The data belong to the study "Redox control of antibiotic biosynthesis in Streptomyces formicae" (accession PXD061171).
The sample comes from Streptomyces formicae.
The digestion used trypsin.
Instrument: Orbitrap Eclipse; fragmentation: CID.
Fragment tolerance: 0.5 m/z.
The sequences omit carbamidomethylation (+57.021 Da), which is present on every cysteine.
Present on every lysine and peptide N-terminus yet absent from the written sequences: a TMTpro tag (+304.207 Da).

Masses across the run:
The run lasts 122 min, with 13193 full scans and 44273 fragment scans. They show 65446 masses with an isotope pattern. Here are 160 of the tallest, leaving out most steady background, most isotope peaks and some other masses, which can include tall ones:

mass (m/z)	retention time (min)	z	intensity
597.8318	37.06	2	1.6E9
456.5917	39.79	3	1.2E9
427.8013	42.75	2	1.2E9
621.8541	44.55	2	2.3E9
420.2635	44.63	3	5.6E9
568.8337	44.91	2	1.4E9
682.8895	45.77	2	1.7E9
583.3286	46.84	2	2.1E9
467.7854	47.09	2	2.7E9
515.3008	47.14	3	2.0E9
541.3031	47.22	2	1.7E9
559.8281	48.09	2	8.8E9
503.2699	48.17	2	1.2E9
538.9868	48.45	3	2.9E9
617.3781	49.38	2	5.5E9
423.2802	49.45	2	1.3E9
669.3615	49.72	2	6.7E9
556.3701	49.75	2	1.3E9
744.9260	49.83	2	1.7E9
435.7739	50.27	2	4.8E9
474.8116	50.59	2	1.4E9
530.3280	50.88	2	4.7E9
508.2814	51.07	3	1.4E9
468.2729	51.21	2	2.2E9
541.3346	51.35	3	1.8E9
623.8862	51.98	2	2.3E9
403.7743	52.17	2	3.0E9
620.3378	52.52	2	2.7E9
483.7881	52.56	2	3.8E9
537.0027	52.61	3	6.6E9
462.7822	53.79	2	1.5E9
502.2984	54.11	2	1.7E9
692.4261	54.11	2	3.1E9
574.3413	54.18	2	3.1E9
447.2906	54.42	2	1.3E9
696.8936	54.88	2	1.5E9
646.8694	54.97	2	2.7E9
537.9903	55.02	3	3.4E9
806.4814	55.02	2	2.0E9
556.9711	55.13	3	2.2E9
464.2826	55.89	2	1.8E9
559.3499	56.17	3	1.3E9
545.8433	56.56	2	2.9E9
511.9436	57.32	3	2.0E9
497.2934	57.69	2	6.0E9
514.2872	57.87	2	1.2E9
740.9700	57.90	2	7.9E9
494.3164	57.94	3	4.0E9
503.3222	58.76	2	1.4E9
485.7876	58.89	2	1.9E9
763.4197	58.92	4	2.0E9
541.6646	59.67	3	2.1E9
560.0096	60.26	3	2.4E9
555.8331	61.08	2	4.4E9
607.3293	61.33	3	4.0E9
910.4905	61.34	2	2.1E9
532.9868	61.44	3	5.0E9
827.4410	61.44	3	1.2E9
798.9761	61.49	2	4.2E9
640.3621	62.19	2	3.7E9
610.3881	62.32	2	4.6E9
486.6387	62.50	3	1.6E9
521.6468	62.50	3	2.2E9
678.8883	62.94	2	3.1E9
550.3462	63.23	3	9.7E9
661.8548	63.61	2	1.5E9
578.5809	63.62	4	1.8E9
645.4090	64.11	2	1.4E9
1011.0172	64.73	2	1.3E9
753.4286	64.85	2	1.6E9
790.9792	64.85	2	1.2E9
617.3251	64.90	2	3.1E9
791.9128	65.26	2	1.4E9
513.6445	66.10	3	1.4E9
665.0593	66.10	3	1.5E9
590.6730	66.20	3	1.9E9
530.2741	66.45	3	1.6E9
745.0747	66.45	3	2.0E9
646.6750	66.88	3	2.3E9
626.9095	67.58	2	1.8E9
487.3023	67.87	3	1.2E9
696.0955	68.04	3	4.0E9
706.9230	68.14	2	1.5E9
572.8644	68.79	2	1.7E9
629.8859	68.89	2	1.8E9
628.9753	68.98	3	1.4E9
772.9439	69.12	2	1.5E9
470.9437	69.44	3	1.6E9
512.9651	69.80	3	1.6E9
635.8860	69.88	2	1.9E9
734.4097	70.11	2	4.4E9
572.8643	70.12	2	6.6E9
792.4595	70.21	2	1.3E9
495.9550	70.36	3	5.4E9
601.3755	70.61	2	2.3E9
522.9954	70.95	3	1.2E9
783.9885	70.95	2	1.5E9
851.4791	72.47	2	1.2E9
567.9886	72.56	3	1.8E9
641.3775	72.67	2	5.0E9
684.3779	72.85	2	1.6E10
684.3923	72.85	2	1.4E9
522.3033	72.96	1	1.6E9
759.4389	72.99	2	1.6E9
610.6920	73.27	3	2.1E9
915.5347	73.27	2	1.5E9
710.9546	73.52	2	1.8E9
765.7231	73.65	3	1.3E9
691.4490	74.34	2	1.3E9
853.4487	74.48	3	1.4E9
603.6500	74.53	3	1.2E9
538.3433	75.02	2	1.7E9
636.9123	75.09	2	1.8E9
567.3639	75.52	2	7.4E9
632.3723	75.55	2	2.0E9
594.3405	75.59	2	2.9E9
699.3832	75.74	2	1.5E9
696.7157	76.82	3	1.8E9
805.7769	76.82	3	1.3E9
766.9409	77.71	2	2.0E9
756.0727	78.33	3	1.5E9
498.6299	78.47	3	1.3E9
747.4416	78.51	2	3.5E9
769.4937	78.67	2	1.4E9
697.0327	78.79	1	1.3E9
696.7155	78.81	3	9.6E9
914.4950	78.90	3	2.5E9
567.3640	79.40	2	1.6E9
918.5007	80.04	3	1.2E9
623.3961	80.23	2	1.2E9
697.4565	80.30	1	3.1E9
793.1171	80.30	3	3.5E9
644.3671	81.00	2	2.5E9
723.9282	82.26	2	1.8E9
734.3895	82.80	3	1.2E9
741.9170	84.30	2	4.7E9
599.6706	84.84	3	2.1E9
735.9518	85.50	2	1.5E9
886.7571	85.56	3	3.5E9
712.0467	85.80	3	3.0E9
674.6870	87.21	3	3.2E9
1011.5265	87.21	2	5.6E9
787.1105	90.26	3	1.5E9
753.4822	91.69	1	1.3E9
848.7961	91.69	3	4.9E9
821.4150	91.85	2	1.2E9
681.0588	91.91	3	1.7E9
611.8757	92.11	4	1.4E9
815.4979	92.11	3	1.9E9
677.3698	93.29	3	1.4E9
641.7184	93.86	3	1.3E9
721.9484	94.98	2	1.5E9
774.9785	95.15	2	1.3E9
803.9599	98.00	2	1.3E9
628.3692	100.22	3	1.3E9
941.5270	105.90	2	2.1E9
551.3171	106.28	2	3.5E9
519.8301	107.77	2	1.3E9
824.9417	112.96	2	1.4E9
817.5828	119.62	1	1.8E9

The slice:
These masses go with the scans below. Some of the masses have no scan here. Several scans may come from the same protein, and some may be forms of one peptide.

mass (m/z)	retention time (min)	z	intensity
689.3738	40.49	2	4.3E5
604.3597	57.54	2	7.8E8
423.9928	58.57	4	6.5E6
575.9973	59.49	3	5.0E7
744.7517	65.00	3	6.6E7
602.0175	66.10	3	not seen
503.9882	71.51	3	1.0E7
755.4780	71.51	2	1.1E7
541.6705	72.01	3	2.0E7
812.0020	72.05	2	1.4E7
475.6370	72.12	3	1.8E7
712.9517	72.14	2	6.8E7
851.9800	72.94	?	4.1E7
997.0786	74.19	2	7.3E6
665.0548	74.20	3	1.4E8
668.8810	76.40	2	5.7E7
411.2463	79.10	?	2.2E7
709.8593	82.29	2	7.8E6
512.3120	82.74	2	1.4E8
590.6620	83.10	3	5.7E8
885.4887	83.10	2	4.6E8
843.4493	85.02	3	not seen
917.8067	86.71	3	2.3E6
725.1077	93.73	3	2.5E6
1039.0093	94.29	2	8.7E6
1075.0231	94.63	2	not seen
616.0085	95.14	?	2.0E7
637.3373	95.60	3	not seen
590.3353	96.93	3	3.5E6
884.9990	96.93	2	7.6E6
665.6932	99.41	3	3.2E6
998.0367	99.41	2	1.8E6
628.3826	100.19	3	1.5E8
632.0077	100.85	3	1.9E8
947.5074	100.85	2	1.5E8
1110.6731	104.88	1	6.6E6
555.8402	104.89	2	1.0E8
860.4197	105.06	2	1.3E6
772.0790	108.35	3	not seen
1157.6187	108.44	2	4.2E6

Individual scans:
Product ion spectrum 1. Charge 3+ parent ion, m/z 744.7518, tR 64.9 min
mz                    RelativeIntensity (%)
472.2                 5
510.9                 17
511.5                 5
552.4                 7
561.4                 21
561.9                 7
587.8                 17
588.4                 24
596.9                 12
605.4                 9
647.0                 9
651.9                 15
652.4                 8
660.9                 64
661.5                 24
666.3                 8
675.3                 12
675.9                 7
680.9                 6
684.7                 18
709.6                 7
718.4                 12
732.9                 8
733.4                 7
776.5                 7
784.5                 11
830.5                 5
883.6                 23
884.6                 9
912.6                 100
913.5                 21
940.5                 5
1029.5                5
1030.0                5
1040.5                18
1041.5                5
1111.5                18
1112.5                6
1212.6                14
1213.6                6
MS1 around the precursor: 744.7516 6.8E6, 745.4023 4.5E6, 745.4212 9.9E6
Assigned peaks:
y4: 472.2
y9: 912.6
y10 +Q: 1040.5
y11 +A: 1111.5
y12 +T: 1212.6
y13++ +H: 675.3
b3 +LGI: 588.4
b5 +PV: 784.5
b6 +V: 883.6
b8++ +HT: 561.4
b9++ +A: 596.9
b10++ +Q: 660.9
b11++ +P: 709.6
b14++ +GGQ: 830.5
b18++: 1030.0
y13-H2O++: 666.3
b10-H2O++: 651.9
b6 isotope: 884.6
y9 isotope: 913.5
y10 isotope: 1041.5
y11 isotope: 1112.5
y12 isotope: 1213.6
Sequence: LGIPVVHTAQPGGQTPAER
How sure: 99%
Alternative assignments: none

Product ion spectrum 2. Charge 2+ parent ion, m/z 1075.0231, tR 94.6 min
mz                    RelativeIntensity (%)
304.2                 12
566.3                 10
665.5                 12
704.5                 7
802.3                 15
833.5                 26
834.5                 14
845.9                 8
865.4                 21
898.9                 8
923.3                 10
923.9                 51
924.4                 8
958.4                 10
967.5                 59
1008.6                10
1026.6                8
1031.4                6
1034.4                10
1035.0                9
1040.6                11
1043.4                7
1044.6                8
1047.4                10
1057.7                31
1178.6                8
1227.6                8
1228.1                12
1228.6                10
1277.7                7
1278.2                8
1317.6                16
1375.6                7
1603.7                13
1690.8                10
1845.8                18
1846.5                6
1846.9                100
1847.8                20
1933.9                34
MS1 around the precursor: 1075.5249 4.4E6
Assigned peaks:
y3 +SPT: 304.2
b3 +WNV: 704.5
b4 +E: 833.5
b13: 1845.8
b7-H2O: 1227.6
b7-NH3: 1228.6
b4 isotope: 834.5
Sequence: WNVEPWEEDLSGVSPT
How sure: 60%
Alternative assignments: none

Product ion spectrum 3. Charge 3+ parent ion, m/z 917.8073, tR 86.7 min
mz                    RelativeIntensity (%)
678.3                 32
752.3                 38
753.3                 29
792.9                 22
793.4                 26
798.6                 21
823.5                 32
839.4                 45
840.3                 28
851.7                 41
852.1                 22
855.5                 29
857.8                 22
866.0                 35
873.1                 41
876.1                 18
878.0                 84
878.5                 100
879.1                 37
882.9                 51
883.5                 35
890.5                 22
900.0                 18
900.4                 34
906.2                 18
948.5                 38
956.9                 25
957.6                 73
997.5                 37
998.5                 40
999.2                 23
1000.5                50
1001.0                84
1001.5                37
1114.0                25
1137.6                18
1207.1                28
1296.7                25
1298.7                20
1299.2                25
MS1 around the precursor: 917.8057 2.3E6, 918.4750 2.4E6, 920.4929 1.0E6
Assigned peaks:
y6: 752.3
y7 +S: 839.4
y9 +SA: 997.5
b13++: 792.9
b15++ +GL: 878.0
b17++ +SA: 956.9
b18++ +S: 1001.0
b20++ +PE: 1114.0
b21++ +W: 1207.1
y7 isotope: 840.3
Sequence: LAQGHVVFVNSGAGLSASPEWSAY
How sure: 85%
Alternative assignments: none

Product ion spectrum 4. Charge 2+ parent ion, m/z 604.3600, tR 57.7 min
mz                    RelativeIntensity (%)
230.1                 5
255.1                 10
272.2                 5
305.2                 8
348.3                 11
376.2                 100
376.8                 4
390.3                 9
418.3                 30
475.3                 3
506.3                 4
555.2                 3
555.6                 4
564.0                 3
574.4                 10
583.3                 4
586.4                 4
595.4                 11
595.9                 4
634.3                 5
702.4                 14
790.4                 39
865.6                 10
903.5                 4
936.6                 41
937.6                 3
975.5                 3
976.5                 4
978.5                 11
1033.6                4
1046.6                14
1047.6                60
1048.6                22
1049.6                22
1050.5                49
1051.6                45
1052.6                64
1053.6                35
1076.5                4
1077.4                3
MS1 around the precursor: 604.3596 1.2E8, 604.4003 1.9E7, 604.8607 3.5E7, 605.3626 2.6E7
Assigned peaks:
y2 +PR: 272.2
y4 +YA: 506.3
y5 +Q: 634.3
y7 +GV: 790.4
b1 +I: 418.3
b2 +G: 475.3
b3 +V: 574.4
b4 +Q: 702.4
b5 +Y: 865.6
b6 +A: 936.6
b7 +P: 1033.6
y2-NH3: 255.1
a1: 390.3
parent-H2O++: 595.4
b6 isotope: 937.6
Sequence: IGVQYAPR
How sure: 99%
Alternative assignments: none

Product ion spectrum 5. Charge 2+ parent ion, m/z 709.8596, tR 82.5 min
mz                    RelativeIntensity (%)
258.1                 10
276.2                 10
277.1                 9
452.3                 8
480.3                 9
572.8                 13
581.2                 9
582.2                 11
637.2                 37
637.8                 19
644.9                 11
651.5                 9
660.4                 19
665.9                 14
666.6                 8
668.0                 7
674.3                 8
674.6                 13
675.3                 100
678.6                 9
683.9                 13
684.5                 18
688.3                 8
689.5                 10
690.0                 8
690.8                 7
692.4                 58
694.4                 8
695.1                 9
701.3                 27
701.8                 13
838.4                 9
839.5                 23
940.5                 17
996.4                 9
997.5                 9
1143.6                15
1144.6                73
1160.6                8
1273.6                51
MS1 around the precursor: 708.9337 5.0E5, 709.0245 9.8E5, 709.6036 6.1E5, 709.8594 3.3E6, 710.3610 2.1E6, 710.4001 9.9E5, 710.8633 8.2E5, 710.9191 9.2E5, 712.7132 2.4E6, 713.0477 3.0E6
Assigned peaks:
y2 +EQ: 276.2
y4 +GF: 480.3
y5 +T: 581.2
y6 +L: 694.4
b1 +F: 452.3
b5: 838.4
b7 +TG: 996.4
b8 +F: 1143.6
y2-H2O: 258.1
Sequence: FGSELTGFEQ
How sure: 90%
Alternative assignments: none

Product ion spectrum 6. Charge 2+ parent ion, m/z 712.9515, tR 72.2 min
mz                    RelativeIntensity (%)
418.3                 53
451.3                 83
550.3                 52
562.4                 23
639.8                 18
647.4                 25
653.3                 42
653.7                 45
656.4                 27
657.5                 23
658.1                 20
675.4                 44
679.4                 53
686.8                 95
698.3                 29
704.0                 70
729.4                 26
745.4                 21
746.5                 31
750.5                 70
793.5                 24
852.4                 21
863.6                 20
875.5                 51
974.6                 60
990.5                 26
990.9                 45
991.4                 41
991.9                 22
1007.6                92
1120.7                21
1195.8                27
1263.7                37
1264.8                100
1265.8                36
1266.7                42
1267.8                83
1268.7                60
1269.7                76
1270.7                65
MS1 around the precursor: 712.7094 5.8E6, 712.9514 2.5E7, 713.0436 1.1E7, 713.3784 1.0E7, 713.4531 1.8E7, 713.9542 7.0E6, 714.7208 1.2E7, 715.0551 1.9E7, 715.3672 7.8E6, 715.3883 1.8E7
Assigned peaks:
y1 +K: 451.3
y2 +V: 550.3
y3 +E: 679.4
y4 +A: 750.5
y5 +I: 863.6
y7 +GS: 1007.6
b1 +L: 418.3
b3 +GS: 562.4
b4 +I: 675.4
b5 +A: 746.5
b6 +E: 875.5
b7 +V: 974.6
y7-NH3: 990.5
b5-NH3: 729.4
parent-H2O++: 704.0
Sequence: LGSIAEVK
How sure: 99%
Alternative assignments: none

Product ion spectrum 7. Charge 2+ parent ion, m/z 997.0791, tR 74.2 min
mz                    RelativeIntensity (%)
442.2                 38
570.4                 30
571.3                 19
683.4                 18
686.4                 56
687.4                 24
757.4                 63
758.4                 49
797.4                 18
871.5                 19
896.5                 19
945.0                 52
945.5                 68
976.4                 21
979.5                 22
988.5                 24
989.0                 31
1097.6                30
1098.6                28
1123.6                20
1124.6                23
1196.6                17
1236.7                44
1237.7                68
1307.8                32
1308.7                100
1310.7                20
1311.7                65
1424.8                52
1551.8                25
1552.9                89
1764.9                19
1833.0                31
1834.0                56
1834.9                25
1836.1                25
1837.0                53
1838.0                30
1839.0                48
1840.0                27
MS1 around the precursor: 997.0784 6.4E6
Assigned peaks:
y6: 686.4
y7 +A: 757.4
y10 +NLI: 1097.6
y11 +V: 1196.6
y12 +N: 1310.7
y14 +QL: 1551.8
b1 +H: 442.2
b2 +Q: 570.4
b3 +L: 683.4
b4 +N: 797.4
b5 +V: 896.5
b7 +NL: 1123.6
b8 +I: 1236.7
b9 +A: 1307.8
parent-NH3++: 989.0
y6 isotope: 687.4
Sequence: HQLNVNLIAPAELTR
How sure: 99%
Alternative assignments: none

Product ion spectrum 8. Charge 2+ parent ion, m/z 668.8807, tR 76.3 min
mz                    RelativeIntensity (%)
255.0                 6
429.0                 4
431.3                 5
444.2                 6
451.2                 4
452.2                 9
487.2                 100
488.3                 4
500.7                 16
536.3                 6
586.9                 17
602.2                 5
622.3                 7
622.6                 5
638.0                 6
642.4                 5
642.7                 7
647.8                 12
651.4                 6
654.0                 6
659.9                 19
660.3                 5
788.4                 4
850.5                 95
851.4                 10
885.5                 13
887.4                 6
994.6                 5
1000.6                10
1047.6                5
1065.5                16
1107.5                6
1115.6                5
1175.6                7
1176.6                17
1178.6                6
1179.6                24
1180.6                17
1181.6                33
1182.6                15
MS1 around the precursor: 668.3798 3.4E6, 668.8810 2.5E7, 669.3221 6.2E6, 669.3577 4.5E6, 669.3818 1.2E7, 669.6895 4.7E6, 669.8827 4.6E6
Assigned peaks:
y5: 487.2
y6 +D: 602.2
y9 +GLL: 885.5
b1 +F: 452.2
b3 +GL: 622.3
b5 +LD: 850.5
b7 +GS: 994.6
b8 +A: 1065.5
y2-NH3: 255.0
b8-H2O: 1047.6
parent-H2O++: 659.9
y5 isotope: 488.3
b5 isotope: 851.4
Sequence: FGLLDGSAPR
How sure: 99%
Alternative assignments: none

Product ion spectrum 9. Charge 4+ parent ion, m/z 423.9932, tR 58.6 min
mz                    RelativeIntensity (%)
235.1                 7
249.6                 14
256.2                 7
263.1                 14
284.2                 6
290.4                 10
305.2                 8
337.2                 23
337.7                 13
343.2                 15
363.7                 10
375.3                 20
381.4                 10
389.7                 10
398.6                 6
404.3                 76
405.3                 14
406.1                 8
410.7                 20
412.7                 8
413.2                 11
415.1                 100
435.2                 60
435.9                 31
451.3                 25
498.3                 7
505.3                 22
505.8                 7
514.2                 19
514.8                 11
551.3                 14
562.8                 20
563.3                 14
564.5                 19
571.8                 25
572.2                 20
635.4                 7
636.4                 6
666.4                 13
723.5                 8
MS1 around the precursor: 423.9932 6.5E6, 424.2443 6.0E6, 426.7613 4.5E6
Assigned peaks:
y4: 498.3
y4++: 249.6
y5 +H: 635.4
y7++ +PH: 435.2
y9++ +GT: 514.2
y10++ +D: 571.8
b1 +V: 404.3
b2 +F: 551.3
b3 +D: 666.4
b4 +G: 723.5
b1 isotope: 405.3
Sequence: VFDGTPHHPLLR
How sure: 99%
Alternative assignments: none

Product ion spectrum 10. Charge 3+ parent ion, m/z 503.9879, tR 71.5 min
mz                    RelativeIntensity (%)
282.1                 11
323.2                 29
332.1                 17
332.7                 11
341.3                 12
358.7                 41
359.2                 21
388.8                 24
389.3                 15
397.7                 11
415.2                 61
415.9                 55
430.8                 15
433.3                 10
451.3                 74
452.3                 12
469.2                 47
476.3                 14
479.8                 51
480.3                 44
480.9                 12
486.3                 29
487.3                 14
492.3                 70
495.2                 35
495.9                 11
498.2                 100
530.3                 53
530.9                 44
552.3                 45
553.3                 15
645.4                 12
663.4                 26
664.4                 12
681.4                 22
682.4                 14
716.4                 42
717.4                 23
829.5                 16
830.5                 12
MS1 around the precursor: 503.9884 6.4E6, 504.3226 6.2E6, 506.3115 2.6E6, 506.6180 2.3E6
Assigned peaks:
y1 +K: 451.3
y2 +T: 552.3
y3 +E: 681.4
y3++: 341.3
y4++ +I: 397.7
b3 +VQL: 645.4
b4 +A: 716.4
b4++: 358.7
b5 +I: 829.5
b5++: 415.2
b6++ +E: 479.8
b7++ +T: 530.3
y3-H2O: 663.4
y5++ or y1-H2O: 433.3
parent-H2O+++: 498.2
y1 isotope: 452.3
y2 isotope: 553.3
b4 isotope: 717.4
Sequence: VQLAIETK
How sure: 99%
Alternative assignments: none

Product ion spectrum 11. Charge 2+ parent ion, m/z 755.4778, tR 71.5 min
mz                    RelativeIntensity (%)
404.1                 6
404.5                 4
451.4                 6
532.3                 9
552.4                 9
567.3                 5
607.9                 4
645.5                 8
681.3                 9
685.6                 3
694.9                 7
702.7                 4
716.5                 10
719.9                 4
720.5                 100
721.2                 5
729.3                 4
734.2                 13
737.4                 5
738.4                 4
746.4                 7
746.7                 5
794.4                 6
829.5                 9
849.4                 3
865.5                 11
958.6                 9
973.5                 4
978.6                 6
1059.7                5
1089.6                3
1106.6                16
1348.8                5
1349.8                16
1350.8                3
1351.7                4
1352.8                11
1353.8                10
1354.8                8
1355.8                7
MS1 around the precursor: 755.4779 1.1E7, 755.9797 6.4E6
The same neutral mass as scan 10, in a different charge state and at about the same time. The peaks in common include that scan's b3, b4, b5, y1, y2 and y3.
Assigned peaks:
y1 +K: 451.4
y2 +T: 552.4
y3 +E: 681.3
y4 +I: 794.4
y5 +A: 865.5
y6 +L: 978.6
y7 +Q: 1106.6
b1 +V: 404.1
b2 +Q: 532.3
b3 +L: 645.5
b4 +A: 716.5
b5 +I: 829.5
b6 +E: 958.6
b7 +T: 1059.7
y7-NH3: 1089.6
parent-H2O++: 746.4
Sequence: VQLAIETK
How sure: 99%
Alternative assignments: none

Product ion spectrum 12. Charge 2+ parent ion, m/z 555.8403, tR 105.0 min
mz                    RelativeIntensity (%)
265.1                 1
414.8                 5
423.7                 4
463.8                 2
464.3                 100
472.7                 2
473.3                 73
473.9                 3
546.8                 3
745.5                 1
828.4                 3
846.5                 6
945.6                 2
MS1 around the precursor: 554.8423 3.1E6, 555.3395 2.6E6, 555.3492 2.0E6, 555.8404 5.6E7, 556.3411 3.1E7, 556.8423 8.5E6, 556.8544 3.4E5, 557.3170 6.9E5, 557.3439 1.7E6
Assigned peaks:
y2 +VF: 265.1
b4: 745.5
b5 +T: 846.5
b6 +V: 945.6
b5-H2O: 828.4
parent-H2O++: 546.8
Sequence: LVDLTVF
How sure: 90%
Alternative assignments: none

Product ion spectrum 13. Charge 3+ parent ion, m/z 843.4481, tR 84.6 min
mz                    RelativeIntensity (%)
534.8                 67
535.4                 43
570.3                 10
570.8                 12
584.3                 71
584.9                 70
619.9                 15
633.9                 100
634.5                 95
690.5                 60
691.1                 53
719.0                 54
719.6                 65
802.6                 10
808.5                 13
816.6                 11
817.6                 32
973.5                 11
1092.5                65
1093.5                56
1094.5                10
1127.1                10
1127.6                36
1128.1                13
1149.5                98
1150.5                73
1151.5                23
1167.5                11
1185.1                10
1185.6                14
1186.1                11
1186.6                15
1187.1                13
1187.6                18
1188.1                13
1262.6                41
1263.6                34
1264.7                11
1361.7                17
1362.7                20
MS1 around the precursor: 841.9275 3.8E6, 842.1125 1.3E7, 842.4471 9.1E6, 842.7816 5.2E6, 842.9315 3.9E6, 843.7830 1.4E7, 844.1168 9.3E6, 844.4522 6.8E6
Assigned peaks:
y10: 1092.5
y11 +G: 1149.5
y12 +L: 1262.6
y13 +V: 1361.7
b5: 816.6
b7++ +HD: 534.8
b8 +V: 1167.5
b8++: 584.3
b9++ +V: 633.9
b10++ +L: 690.5
b11++ +G: 719.0
b19++: 1127.1
y10 isotope: 1093.5
y11 isotope: 1150.5
y12 isotope: 1263.6
Sequence: LILGDHDVVLGPGEAAEFDTR
How sure: 90%
Alternative assignments: none

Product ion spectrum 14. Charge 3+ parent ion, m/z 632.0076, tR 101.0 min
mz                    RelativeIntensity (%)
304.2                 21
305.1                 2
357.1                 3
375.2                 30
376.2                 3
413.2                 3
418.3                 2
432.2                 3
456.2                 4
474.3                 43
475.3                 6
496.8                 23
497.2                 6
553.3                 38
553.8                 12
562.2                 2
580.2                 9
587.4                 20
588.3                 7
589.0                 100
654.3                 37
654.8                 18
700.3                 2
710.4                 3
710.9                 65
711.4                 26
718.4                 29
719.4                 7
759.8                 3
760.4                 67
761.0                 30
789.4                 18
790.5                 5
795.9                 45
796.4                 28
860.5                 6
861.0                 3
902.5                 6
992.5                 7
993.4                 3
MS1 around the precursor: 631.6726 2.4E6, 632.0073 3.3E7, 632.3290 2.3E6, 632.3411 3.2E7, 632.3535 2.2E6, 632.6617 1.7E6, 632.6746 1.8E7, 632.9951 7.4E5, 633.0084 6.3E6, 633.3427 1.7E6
Assigned peaks:
y2 +ER: 304.2
y3 +A: 375.2
y4 +V: 474.3
y5 +L: 587.4
y6 +M: 718.4
y7 +A: 789.4
y8 +I: 902.5
b3 +STS: 580.2
b6 +PWE: 992.5
b6++: 496.8
b7++ +I: 553.3
b8++ +A: 589.0
b9++ +M: 654.3
b10++ +L: 710.9
b11++ +V: 760.4
b12++ +A: 795.9
b13++ +E: 860.5
y3-H2O: 357.1
y4-H2O: 456.2
y6-H2O: 700.3
y3 isotope: 376.2
y5 isotope: 588.3
y6 isotope: 719.4
y7 isotope: 790.5
b6 isotope: 993.4
Sequence: STSPWEIAMLVAER
How sure: 99%
Alternative assignments: none

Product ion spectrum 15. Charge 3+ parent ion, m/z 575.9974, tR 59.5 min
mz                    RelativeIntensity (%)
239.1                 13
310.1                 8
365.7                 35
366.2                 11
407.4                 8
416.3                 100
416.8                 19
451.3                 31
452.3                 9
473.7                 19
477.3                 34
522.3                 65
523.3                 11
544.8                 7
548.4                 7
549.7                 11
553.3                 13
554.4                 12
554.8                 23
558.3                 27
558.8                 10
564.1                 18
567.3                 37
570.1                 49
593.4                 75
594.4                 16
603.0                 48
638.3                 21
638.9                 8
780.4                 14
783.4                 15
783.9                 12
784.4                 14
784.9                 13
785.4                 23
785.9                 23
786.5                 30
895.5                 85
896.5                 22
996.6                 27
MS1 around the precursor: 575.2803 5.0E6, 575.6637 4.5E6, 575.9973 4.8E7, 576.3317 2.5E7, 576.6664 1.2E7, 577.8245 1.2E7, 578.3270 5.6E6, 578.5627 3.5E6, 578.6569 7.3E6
Assigned peaks:
y1 +K: 451.3
y2 +A: 522.3
y3 +A: 593.4
y4++ +H: 365.7
y5++ +T: 416.3
y6++ +N(+0.98): 473.7
b4: 780.4
b5 +N(+0.98): 895.5
b6 +T: 996.6
b7++ +H: 567.3
b8++ +A: 603.0
y5-H2O++: 407.4
y6-H2O+++: 310.1
b2-NH3: 548.4
b7-H2O++: 558.3
b9++ or y9++: 638.3
parent-H2O+++: 570.1
y2 isotope: 523.3
y3 isotope: 594.4
b5 isotope: 896.5
Sequence: FLSQN(+0.98)THAAK
How sure: 98%
Alternative assignments: none

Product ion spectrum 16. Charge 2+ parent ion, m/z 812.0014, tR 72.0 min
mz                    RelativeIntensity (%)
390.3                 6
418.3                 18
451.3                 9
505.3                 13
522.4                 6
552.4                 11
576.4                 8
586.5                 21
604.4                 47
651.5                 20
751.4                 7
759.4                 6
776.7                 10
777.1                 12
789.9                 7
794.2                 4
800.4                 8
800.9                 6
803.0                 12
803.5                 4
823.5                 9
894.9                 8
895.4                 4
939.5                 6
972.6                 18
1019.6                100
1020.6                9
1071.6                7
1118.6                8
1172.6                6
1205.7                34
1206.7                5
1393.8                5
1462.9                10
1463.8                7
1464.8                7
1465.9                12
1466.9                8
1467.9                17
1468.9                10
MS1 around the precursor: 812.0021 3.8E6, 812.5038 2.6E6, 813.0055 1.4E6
Assigned peaks:
y1 +K: 451.3
y2 +T: 552.4
y3 +V: 651.5
y5 +GD: 823.5
y7 +PV: 1019.6
y8 +V: 1118.6
y9 +S: 1205.7
b1 +I: 418.3
b2 +S: 505.3
b3 +V: 604.4
b5 +PV: 800.4
b7 +GD: 972.6
b8 +V: 1071.6
b9 +T: 1172.6
b3-H2O: 586.5
a1: 390.3
a3: 576.4
parent-H2O++: 803.0
y7 isotope: 1020.6
y9 isotope: 1206.7
Sequence: ISVPVGDVTK
How sure: 99%
Alternative assignments: none

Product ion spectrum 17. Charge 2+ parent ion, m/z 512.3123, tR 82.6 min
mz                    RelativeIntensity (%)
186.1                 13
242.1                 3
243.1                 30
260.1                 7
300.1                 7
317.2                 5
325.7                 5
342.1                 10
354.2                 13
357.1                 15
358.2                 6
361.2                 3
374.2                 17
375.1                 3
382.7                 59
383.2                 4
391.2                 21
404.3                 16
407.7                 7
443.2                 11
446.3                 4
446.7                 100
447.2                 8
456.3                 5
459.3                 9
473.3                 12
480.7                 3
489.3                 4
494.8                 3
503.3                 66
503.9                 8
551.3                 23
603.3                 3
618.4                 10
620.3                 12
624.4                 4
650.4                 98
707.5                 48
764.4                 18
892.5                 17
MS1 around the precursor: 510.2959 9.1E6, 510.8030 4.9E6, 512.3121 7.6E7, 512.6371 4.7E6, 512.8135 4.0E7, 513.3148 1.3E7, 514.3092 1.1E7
Assigned peaks:
y2 +QL: 260.1
y3 +G: 317.2
y4 +G: 374.2
y5 +V: 473.3
y6 +F: 620.3
b1 +V: 404.3
b2 +F: 551.3
b3 +V: 650.4
b4 +G: 707.5
b5 +G: 764.4
b6 +Q: 892.5
y2-H2O: 242.1
y2-NH3: 243.1
y3-NH3: 300.1
y4-NH3: 357.1
y5-NH3: 456.3
y6-NH3: 603.3
parent-H2O++: 503.3
y4 isotope: 375.1
Sequence: VFVGGQL
How sure: 99%
Alternative assignments: none

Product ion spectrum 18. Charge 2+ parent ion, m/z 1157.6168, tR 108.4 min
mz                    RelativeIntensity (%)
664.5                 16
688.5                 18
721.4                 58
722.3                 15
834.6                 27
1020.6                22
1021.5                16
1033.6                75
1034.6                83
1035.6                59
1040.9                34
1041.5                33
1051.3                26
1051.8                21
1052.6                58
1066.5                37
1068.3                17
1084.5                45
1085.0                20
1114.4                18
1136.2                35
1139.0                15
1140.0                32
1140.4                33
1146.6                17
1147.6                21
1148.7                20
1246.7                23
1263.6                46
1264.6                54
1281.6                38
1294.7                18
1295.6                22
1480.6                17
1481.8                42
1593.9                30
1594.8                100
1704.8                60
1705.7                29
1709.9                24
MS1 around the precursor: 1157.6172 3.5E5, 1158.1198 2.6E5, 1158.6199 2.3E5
Assigned peaks:
y6: 688.5
y9 +TYV: 1051.3
y11 +QD: 1294.7
y12 +W: 1480.6
y13 +L: 1593.9
b4: 721.4
b5 +L: 834.6
b6 +W: 1020.6
b8 +QD: 1263.6
b8-NH3: 1246.7
b4 isotope: 722.3
b6 isotope: 1021.5
Sequence: STLDLWQDTYVLLTGER
How sure: 90%
Alternative assignments: none

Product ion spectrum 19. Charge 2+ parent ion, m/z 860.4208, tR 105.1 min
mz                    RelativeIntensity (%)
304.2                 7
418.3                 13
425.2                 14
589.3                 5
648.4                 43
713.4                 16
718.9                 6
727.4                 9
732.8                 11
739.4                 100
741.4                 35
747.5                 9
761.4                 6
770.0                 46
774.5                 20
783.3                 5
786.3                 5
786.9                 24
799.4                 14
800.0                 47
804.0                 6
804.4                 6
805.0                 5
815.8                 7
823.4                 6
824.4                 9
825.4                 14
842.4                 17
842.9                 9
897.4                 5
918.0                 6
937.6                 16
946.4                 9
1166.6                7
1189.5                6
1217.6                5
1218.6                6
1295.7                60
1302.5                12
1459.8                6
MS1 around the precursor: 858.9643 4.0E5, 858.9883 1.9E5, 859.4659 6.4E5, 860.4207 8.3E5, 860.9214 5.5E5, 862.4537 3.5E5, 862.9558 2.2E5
Assigned peaks:
y3 +WGY: 425.2
y6 +DNE: 783.3
y7 +Y: 946.4
y9 +GW: 1189.5
y10 +L: 1302.5
b1 +I: 418.3
b4 +LGW: 774.5
b5 +Y: 937.6
b7 +DN: 1166.6
b8 +E: 1295.7
Sequence: ILGWYDNEWGY
How sure: 99%
Alternative assignments: none

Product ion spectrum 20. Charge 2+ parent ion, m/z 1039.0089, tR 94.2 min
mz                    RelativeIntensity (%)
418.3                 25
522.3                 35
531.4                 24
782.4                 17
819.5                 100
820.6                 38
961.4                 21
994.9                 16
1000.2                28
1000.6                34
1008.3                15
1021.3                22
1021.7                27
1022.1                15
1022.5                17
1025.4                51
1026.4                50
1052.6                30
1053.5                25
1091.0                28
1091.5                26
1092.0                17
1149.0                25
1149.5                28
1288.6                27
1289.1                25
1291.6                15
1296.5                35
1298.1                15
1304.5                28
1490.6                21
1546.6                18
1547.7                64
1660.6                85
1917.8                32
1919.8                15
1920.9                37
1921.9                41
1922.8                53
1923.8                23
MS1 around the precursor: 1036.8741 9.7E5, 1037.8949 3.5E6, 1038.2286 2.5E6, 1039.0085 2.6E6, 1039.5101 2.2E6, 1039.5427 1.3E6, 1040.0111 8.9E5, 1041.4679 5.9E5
Against scan 19, this peptide measures about 357.18 Da heavier. The peaks in common include that scan's b1. Shifted by that mass: scan 19's y3 to 782.4 (y6 here), y9 to 1546.6 (y12 here).
Assigned peaks:
y6: 782.4
y8 +NE: 1025.4
y12: 1546.6
b1 +I: 418.3
b2 +L: 531.4
b6: 1052.6
y4-NH3: 522.3
y8-NH3: 1008.3
b7-NH3: 1149.5
b6 isotope: 1053.5
Sequence: ILGWYDNEWGYSNR
How sure: 90%
Alternative assignments: none

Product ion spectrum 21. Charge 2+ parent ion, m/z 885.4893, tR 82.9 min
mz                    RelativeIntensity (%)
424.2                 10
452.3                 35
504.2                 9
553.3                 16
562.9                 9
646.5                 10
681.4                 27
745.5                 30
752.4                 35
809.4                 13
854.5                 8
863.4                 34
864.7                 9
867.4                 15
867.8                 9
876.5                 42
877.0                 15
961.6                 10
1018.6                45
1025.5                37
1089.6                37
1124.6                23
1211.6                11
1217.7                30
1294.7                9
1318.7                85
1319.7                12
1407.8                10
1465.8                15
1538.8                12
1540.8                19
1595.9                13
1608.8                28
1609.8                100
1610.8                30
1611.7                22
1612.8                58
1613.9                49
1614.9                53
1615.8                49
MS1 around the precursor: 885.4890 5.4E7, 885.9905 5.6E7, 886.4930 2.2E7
Assigned peaks:
y6: 646.5
y7 +V: 745.5
y9 +SE: 961.6
y10 +G: 1018.6
y11 +A: 1089.6
y12 +Q: 1217.7
y13 +T: 1318.7
b1 +F: 452.3
b2 +T: 553.3
b3 +Q: 681.4
b4 +A: 752.4
b5 +G: 809.4
b7 +SE: 1025.5
b8 +V: 1124.6
b9 +S: 1211.6
b12 +TLL: 1538.8
b13 +G: 1595.9
b10-H2O: 1294.7
b11-H2O: 1407.8
a1: 424.2
parent-H2O++: 876.5
y13 isotope: 1319.7
Sequence: FTQAGSEVSTLLGR
How sure: 99%
Alternative assignments: none

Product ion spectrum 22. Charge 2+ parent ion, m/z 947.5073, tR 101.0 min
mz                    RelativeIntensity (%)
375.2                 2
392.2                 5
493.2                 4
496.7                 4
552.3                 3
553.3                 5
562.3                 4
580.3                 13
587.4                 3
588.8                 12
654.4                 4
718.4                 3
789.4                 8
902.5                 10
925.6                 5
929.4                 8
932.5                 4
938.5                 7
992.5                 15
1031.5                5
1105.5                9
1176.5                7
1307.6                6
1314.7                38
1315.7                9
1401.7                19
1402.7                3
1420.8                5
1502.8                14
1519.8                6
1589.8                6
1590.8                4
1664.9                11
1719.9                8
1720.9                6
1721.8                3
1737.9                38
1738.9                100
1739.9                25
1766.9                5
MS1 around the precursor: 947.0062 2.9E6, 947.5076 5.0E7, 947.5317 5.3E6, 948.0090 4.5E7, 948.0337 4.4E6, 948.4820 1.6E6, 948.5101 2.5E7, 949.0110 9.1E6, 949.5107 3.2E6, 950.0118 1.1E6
Same neutral mass as scan 14, in a different charge state and at about the same time. The peaks in common include that scan's b3, b6, y3, y5, y6, y7 and y8.
Assigned peaks:
y3 +AER: 375.2
y5 +LV: 587.4
y6 +M: 718.4
y7 +A: 789.4
y8 +I: 902.5
y9 +E: 1031.5
y11 +PW: 1314.7
y12 +S: 1401.7
y13 +T: 1502.8
b1 +S: 392.2
b2 +T: 493.2
b3 +S: 580.3
b6 +PWE: 992.5
b7 +I: 1105.5
b8 +A: 1176.5
b9 +M: 1307.6
b10 +L: 1420.8
b11 +V: 1519.8
b13 +AE: 1719.9
b3-H2O: 562.3
a3: 552.3
parent-H2O++: 938.5
y11 isotope: 1315.7
b13 isotope: 1720.9
Sequence: STSPWEIAMLVAER
How sure: 99%
Alternative assignments: none

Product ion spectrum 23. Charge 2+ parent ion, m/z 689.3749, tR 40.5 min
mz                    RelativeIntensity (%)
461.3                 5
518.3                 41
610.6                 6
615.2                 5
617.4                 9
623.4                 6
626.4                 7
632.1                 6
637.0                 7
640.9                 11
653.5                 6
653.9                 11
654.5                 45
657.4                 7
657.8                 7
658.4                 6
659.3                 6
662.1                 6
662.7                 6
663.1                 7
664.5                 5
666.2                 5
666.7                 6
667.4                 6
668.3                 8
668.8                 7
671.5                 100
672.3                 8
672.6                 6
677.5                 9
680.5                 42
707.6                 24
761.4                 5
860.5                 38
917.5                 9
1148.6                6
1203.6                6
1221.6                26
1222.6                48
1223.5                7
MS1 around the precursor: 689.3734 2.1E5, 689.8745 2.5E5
Assigned peaks:
y9: 761.4
y10 +V: 860.5
b4: 617.4
b12: 1203.6
y7-H2O: 615.2
b5-NH3: 657.4
y6 or b3: 518.3
b8 or y11: 917.5
parent-H2O++: 680.5
Sequence: GVGVGADGSGAAR
How sure: 98%
Alternative assignments: none

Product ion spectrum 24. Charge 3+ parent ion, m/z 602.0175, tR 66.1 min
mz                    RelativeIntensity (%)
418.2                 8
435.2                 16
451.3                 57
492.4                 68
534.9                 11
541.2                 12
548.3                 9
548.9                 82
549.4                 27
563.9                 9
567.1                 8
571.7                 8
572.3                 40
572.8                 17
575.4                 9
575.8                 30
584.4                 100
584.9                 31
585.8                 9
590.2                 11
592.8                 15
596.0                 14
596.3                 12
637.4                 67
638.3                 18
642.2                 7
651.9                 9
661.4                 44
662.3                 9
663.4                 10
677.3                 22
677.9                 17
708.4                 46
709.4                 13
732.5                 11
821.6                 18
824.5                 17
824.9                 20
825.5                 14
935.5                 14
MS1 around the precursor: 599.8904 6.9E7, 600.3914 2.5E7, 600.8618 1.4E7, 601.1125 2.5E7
Assigned peaks:
y1 +K: 451.3
y2 +W: 637.4
y3 +A: 708.4
y4 +L: 821.6
y5 +N: 935.5
y7++ +AH: 572.3
b1 +I: 418.2
b3 +QD: 661.4
b4 +A: 732.5
b5++ +H: 435.2
b6++ +N: 492.4
b7++ +L: 548.9
b8++ +A: 584.4
b9++ +W: 677.3
b8-H2O++: 575.4
parent-H2O+++: 596.3
y2 isotope: 638.3
b3 isotope: 662.3
y3 isotope: 709.4
Sequence: IQDAHNLAWK
How sure: 99%
Alternative assignments: none

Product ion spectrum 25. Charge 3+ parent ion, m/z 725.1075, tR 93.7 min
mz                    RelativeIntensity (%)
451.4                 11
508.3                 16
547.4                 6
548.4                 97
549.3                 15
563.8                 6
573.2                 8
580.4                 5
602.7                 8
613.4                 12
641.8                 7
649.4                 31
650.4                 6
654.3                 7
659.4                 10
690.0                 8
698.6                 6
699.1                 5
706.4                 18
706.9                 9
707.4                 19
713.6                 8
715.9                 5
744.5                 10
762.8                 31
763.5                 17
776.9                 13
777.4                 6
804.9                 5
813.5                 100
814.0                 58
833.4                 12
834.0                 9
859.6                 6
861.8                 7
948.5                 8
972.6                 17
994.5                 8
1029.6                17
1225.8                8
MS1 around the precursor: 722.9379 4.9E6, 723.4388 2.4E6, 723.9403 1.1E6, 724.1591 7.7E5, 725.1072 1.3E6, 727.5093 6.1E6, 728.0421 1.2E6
Assigned peaks:
y1 +K: 451.4
y2 +P: 548.4
y3 +T: 649.4
y6 +GEL: 948.5
y8++ +PV: 573.2
b5: 744.5
b6 +D: 859.6
b7 +L: 972.6
b8 +G: 1029.6
b10 +PV: 1225.8
b10++: 613.4
b13++ +GEL: 762.8
b14++ +T: 813.5
y14-H2O++: 834.0
b12++ or y11-H2O++: 706.4
y2 isotope: 549.3
y3 isotope: 650.4
Sequence: IAGVVDLGPVGELTPK
How sure: 99%
Alternative assignments: none

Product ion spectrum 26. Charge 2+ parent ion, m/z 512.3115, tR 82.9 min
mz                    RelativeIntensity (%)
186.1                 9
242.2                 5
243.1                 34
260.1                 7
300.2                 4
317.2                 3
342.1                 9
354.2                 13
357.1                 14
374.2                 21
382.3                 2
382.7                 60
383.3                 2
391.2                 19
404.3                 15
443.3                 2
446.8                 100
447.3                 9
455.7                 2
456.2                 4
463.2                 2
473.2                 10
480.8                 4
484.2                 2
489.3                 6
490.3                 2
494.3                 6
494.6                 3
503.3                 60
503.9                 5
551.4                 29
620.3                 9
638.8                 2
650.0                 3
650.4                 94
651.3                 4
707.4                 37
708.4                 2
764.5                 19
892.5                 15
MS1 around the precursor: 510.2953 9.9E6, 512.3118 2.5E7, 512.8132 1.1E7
Same precursor as scan 17 and at about the same time. Recurring here: scan 17's b4, b5, b6, y2, y3, y4, y5 and y6.
Assigned peaks:
y2 +QL: 260.1
y3 +G: 317.2
y4 +G: 374.2
y5 +V: 473.2
y6 +F: 620.3
b1 +V: 404.3
b2 +F: 551.4
b3 +V: 650.4
b4 +G: 707.4
b5 +G: 764.5
b6 +Q: 892.5
y2-H2O: 242.2
y2-NH3: 243.1
y3-NH3: 300.2
y4-NH3: 357.1
y5-NH3: 456.2
parent-H2O++: 503.3
b3 isotope: 651.3
b4 isotope: 708.4
Sequence: VFVGGQL
How sure: 99%
Alternative assignments: none

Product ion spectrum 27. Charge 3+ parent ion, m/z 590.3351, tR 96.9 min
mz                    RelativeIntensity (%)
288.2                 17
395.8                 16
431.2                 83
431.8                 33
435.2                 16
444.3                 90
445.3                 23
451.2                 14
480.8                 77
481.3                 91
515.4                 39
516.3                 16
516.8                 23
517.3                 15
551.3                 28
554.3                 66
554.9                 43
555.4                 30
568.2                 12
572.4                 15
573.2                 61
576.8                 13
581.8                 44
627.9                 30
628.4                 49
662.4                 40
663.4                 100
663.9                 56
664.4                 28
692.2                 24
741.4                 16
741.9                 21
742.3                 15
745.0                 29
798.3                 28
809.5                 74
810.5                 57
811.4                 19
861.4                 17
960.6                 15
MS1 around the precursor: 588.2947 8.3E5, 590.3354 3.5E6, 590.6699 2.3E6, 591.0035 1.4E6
Assigned peaks:
y2 +LR: 288.2
y4 +GV: 444.3
y5 +A: 515.4
y7 +FF: 809.5
b4++: 395.8
b5 +A: 861.4
b6 +V: 960.6
b6++: 481.3
b8++ +FF: 627.9
b9++ +A: 663.4
b10++ +G: 692.2
b11++ +V: 741.4
b12++ +L: 798.3
y10++ or b7++: 554.3
b3 or y6: 662.4
y4 isotope: 445.3
y5 isotope: 516.3
Sequence: EIDQAVFFAGVLR
How sure: 99%
Alternative assignments: none

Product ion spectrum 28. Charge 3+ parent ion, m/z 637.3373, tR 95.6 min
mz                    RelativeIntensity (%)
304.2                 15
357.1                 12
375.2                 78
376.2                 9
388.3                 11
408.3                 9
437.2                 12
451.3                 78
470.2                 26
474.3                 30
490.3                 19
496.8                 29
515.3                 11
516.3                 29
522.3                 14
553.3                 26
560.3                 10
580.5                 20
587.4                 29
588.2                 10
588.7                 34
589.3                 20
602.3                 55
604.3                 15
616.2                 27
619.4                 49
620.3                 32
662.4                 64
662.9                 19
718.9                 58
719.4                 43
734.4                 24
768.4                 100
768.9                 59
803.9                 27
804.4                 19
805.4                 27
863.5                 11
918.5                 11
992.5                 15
Relative to scan 14, the neutral mass is about 15.99 Da heavier. The peaks in common include that scan's b6, b7++, b8++, y2, y3, y4 and y5. Shifted by that mass, divided by the ion's charge: scan 14's b9++ to 662.4, b10++ to 718.9, b11++ to 768.4, b12++ to 803.9, y6 to 734.4.
Assigned peaks:
y2 +ER: 304.2
y3 +A: 375.2
y4 +V: 474.3
y5 +L: 587.4
y6 +M(+15.99): 734.4
y7 +A: 805.4
y8 +I: 918.5
b5: 863.5
b6 +E: 992.5
b7++ +I: 553.3
b8++ +A: 588.7
b9++ +M(+15.99): 662.4
b10++ +L: 718.9
b11++ +V: 768.4
b12++ +A: 803.9
y9-H2O++: 515.3
y3 isotope: 376.2
Sequence: STSPWEIAM(+15.99)LVAER
How sure: 99%
Alternative assignments: none

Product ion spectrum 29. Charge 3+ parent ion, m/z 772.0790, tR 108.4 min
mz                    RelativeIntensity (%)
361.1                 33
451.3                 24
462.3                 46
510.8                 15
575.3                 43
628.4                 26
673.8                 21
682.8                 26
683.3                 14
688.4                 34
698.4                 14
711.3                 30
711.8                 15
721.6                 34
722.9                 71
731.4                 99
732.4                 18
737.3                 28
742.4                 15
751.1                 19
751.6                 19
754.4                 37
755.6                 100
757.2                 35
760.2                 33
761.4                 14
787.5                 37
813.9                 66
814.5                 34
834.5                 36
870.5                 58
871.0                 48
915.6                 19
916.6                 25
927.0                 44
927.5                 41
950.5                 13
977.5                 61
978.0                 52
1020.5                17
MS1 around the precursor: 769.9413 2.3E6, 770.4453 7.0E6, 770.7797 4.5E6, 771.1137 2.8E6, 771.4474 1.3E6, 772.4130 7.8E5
Same neutral mass as scan 18, at another charge and at about the same time. The peaks in common include that scan's b4, b5, b6 and y6.
Assigned peaks:
y3 +GER: 361.1
y4 +T: 462.3
y5 +L: 575.3
y6 +L: 688.4
y7 +V: 787.5
y8 +Y: 950.5
b4: 721.6
b5 +L: 834.5
b6 +W: 1020.5
b6++: 510.8
b9++ +QDT: 682.8
b11++ +YV: 813.9
b12++ +L: 870.5
b13++ +L: 927.0
b14++ +T: 977.5
b9-H2O++: 673.8
b10-H2O++: 755.6
Sequence: STLDLWQDTYVLLTGER
How sure: 99%
Alternative assignments: none

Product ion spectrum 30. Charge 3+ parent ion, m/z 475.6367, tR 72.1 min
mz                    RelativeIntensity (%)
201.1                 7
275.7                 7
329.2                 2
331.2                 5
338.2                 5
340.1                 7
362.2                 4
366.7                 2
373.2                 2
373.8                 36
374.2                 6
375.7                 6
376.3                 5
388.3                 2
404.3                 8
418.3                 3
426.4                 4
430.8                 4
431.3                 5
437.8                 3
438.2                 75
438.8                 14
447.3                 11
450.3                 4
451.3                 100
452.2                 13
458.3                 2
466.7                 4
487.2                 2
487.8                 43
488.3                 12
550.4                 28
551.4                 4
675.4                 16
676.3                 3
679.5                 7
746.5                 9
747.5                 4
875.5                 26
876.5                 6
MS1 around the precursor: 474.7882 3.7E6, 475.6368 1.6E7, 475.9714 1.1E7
The same neutral mass as scan 6, at another charge and at about the same time. The peaks in common include that scan's b1, b4, b5, b6, y1, y2 and y3.
Assigned peaks:
y1 +K: 451.3
y2 +V: 550.4
y2++: 275.7
y3 +E: 679.5
y4++ +A: 375.7
b1 +L: 418.3
b4 +GSI: 675.4
b4++: 338.2
b5 +A: 746.5
b5++: 373.8
b6 +E: 875.5
b6++: 438.2
b7++ +V: 487.8
b4-H2O++: 329.2
a2: 447.3
y1 isotope: 452.2
y2 isotope: 551.4
b4 isotope: 676.3
b5 isotope: 747.5
b6 isotope: 876.5
Sequence: LGSIAEVK
How sure: 99%
Alternative assignments: none

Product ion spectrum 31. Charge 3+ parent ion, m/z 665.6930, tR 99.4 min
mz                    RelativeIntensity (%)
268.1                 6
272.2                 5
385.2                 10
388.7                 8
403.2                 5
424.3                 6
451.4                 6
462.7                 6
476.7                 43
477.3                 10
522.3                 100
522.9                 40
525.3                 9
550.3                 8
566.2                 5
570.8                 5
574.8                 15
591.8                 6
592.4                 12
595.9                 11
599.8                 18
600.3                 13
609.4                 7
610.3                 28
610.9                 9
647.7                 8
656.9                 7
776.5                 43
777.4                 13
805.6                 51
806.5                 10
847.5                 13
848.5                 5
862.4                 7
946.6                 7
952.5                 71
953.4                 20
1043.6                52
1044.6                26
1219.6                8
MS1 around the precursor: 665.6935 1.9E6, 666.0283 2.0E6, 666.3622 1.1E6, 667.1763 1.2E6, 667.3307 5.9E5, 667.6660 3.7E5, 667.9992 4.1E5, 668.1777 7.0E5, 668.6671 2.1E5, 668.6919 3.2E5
Assigned peaks:
y2 +PR: 272.2
y3 +L: 385.2
y6 +PFF: 776.5
y6++: 388.7
y7 +A: 847.5
y7++: 424.3
y8 +V: 946.6
y9 +P: 1043.6
y9++: 522.3
y10++ +F: 595.9
b5++: 403.2
b6 +F: 952.5
b6++: 476.7
b7++ +P: 525.3
b8++ +V: 574.8
b9 +A: 1219.6
b9++: 610.3
b13++: 862.4
b5 or b12++: 805.6
y7 isotope: 848.5
b6 isotope: 953.4
y9 isotope: 1044.6
Sequence: AADENFPVAPFFLPR
How sure: 99%
Alternative assignments: none

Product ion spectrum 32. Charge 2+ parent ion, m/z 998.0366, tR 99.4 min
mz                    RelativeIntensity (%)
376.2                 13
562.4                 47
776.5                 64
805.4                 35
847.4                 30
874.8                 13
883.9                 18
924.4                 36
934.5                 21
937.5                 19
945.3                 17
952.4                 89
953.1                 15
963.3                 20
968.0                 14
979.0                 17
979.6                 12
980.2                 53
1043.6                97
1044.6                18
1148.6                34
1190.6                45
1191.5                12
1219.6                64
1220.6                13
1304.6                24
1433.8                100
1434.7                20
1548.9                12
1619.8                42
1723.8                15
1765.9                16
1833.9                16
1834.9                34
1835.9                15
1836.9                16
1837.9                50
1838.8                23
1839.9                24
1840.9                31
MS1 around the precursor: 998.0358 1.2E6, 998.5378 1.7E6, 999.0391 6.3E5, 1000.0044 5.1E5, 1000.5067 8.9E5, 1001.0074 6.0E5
The same neutral mass as scan 31, at another charge and at about the same time. Recurring here: scan 31's b6, b9, y6, y7 and y9.
Assigned peaks:
y6: 776.5
y7 +A: 847.4
y9 +PV: 1043.6
y10 +F: 1190.6
y11 +N: 1304.6
y12 +E: 1433.8
y13 +D: 1548.9
y14 +A: 1619.8
b1 +A: 376.2
b3 +AD: 562.4
b5 +EN: 805.4
b6 +F: 952.4
b8 +PV: 1148.6
b9 +A: 1219.6
b13: 1723.8
b6-H2O: 934.5
a6: 924.4
y9 isotope: 1044.6
y10 isotope: 1191.5
b9 isotope: 1220.6
y12 isotope: 1434.7
Sequence: AADENFPVAPFFLPR
How sure: 99%
Alternative assignments: none

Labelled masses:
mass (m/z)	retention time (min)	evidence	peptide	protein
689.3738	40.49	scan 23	GVGVGADGSGAAR	Monooxygenase (A0A291QJQ1)
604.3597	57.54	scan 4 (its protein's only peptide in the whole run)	IGVQYAPR	Putative ATP-binding protein (A0A291QFS6) (rests on one peptide)
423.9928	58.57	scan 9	VFDGTPHHPLLR	Phytoene synthase (A0A291QKC6)
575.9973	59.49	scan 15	FLSQN(+0.98)THAAK	atpD
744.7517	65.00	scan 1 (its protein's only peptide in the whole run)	LGIPVVHTAQPGGQTPAER	Isochorismatase of siderophore biosynthesis (A0A291Q9S4) (rests on one peptide)
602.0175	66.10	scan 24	IQDAHNLAWK	Monooxygenase (A0A291QJQ1)
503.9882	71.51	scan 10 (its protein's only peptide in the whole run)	VQLAIETK	Glycerophosphoryl diester phosphodiesterase (A0A291QBX0) (rests on one peptide)
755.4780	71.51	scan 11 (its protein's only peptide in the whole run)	VQLAIETK	Glycerophosphoryl diester phosphodiesterase (A0A291QBX0) (rests on one peptide)
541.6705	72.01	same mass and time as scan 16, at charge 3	ISVPVGDVTK	atpD
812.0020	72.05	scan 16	ISVPVGDVTK	atpD
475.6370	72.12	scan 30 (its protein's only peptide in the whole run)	LGSIAEVK	RND multidrug efflux transporter, Acriflavin resistance protein (A0A291Q6M6) (rests on one peptide)
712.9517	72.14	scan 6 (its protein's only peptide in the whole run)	LGSIAEVK	RND multidrug efflux transporter, Acriflavin resistance protein (A0A291Q6M6) (rests on one peptide)
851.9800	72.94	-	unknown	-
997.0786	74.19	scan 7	HQLNVNLIAPAELTR	L-fuco-beta-pyranose dehydrogenase (A0A291QGI6)
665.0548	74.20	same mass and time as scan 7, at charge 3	HQLNVNLIAPAELTR	L-fuco-beta-pyranose dehydrogenase (A0A291QGI6)
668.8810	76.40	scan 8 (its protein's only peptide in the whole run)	FGLLDGSAPR	Beta-glucosidase (A0A291Q3E8) (rests on one peptide)
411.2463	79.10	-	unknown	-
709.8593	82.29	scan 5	FGSELTGFEQ	Monooxygenase (A0A291QJQ1)
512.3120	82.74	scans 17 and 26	VFVGGQL	NAD-dependent glyceraldehyde-3-phosphate dehydrogenase (A0A291Q5A1)
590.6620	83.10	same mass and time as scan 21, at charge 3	FTQAGSEVSTLLGR	atpD
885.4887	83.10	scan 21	FTQAGSEVSTLLGR	atpD
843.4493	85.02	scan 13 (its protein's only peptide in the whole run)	LILGDHDVVLGPGEAAEFDTR	Cys-tRNA(Pro) deacylase YbaK (A0A291Q2U1) (rests on one peptide)
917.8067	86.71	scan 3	LAQGHVVFVNSGAGLSASPEWSAY	L-fuco-beta-pyranose dehydrogenase (A0A291QGI6)
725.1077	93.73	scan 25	IAGVVDLGPVGELTPK	L-fuco-beta-pyranose dehydrogenase (A0A291QGI6)
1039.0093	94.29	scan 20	ILGWYDNEWGYSNR	NAD-dependent glyceraldehyde-3-phosphate dehydrogenase (A0A291Q5A1)
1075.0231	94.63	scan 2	WNVEPWEEDLSGVSPT (uncertain)	Monooxygenase (A0A291QJQ1), if the peptide is right
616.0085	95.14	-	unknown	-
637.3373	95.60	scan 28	STSPWEIAM(+15.99)LVAER	Monooxygenase (A0A291QJQ1)
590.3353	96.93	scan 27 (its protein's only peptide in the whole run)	EIDQAVFFAGVLR	Enoyl-CoA hydratase (A0A291QIL3) (rests on one peptide)
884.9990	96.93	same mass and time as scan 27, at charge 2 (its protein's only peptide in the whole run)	EIDQAVFFAGVLR	Enoyl-CoA hydratase (A0A291QIL3) (rests on one peptide)
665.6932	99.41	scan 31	AADENFPVAPFFLPR	Phytoene synthase (A0A291QKC6)
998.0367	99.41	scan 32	AADENFPVAPFFLPR	Phytoene synthase (A0A291QKC6)
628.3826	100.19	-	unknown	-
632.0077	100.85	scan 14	STSPWEIAMLVAER	Monooxygenase (A0A291QJQ1)
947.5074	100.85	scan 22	STSPWEIAMLVAER	Monooxygenase (A0A291QJQ1)
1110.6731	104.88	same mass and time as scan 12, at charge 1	LVDLTVF	NAD-dependent glyceraldehyde-3-phosphate dehydrogenase (A0A291Q5A1)
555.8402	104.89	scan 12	LVDLTVF	NAD-dependent glyceraldehyde-3-phosphate dehydrogenase (A0A291Q5A1)
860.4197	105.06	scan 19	ILGWYDNEWGY	NAD-dependent glyceraldehyde-3-phosphate dehydrogenase (A0A291Q5A1)
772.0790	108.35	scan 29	STLDLWQDTYVLLTGER	Monooxygenase (A0A291QJQ1)
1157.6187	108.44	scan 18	STLDLWQDTYVLLTGER	Monooxygenase (A0A291QJQ1)

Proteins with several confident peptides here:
- Scans 3, 7 and 25: 3 peptides of L-fuco-beta-pyranose dehydrogenase (KY5_5650, A0A291QGI6). These scans cover residues 80-95, 99-113 and 121-144 of its 229 residues.
- Scans 5, 14, 18, 22, 23, 24, 28 and 29: 5 peptides of Monooxygenase (KY5_6676, A0A291QJQ1). These scans cover residues 134-143, 274-287, 315-324, 446-462 and 551-563 of its 571 residues. Scan 2 may belong here too.
- Scans 9, 31 and 32: 2 peptides of Phytoene synthase (KY5_7133, A0A291QKC6). These scans cover residues 18-32 and 90-101 of its 298 residues.
- Scans 12, 17, 19, 20 and 26: 4 peptides of NAD-dependent glyceraldehyde-3-phosphate dehydrogenase (KY5_1871c, A0A291Q5A1). These scans cover residues 311-336 of its 336 residues.
- Scans 15, 16 and 21: 3 peptides of ATP synthase subunit beta (atpD, A0A291QFM2). These scans cover residues 91-100, 265-278 and 417-426 of its 480 residues.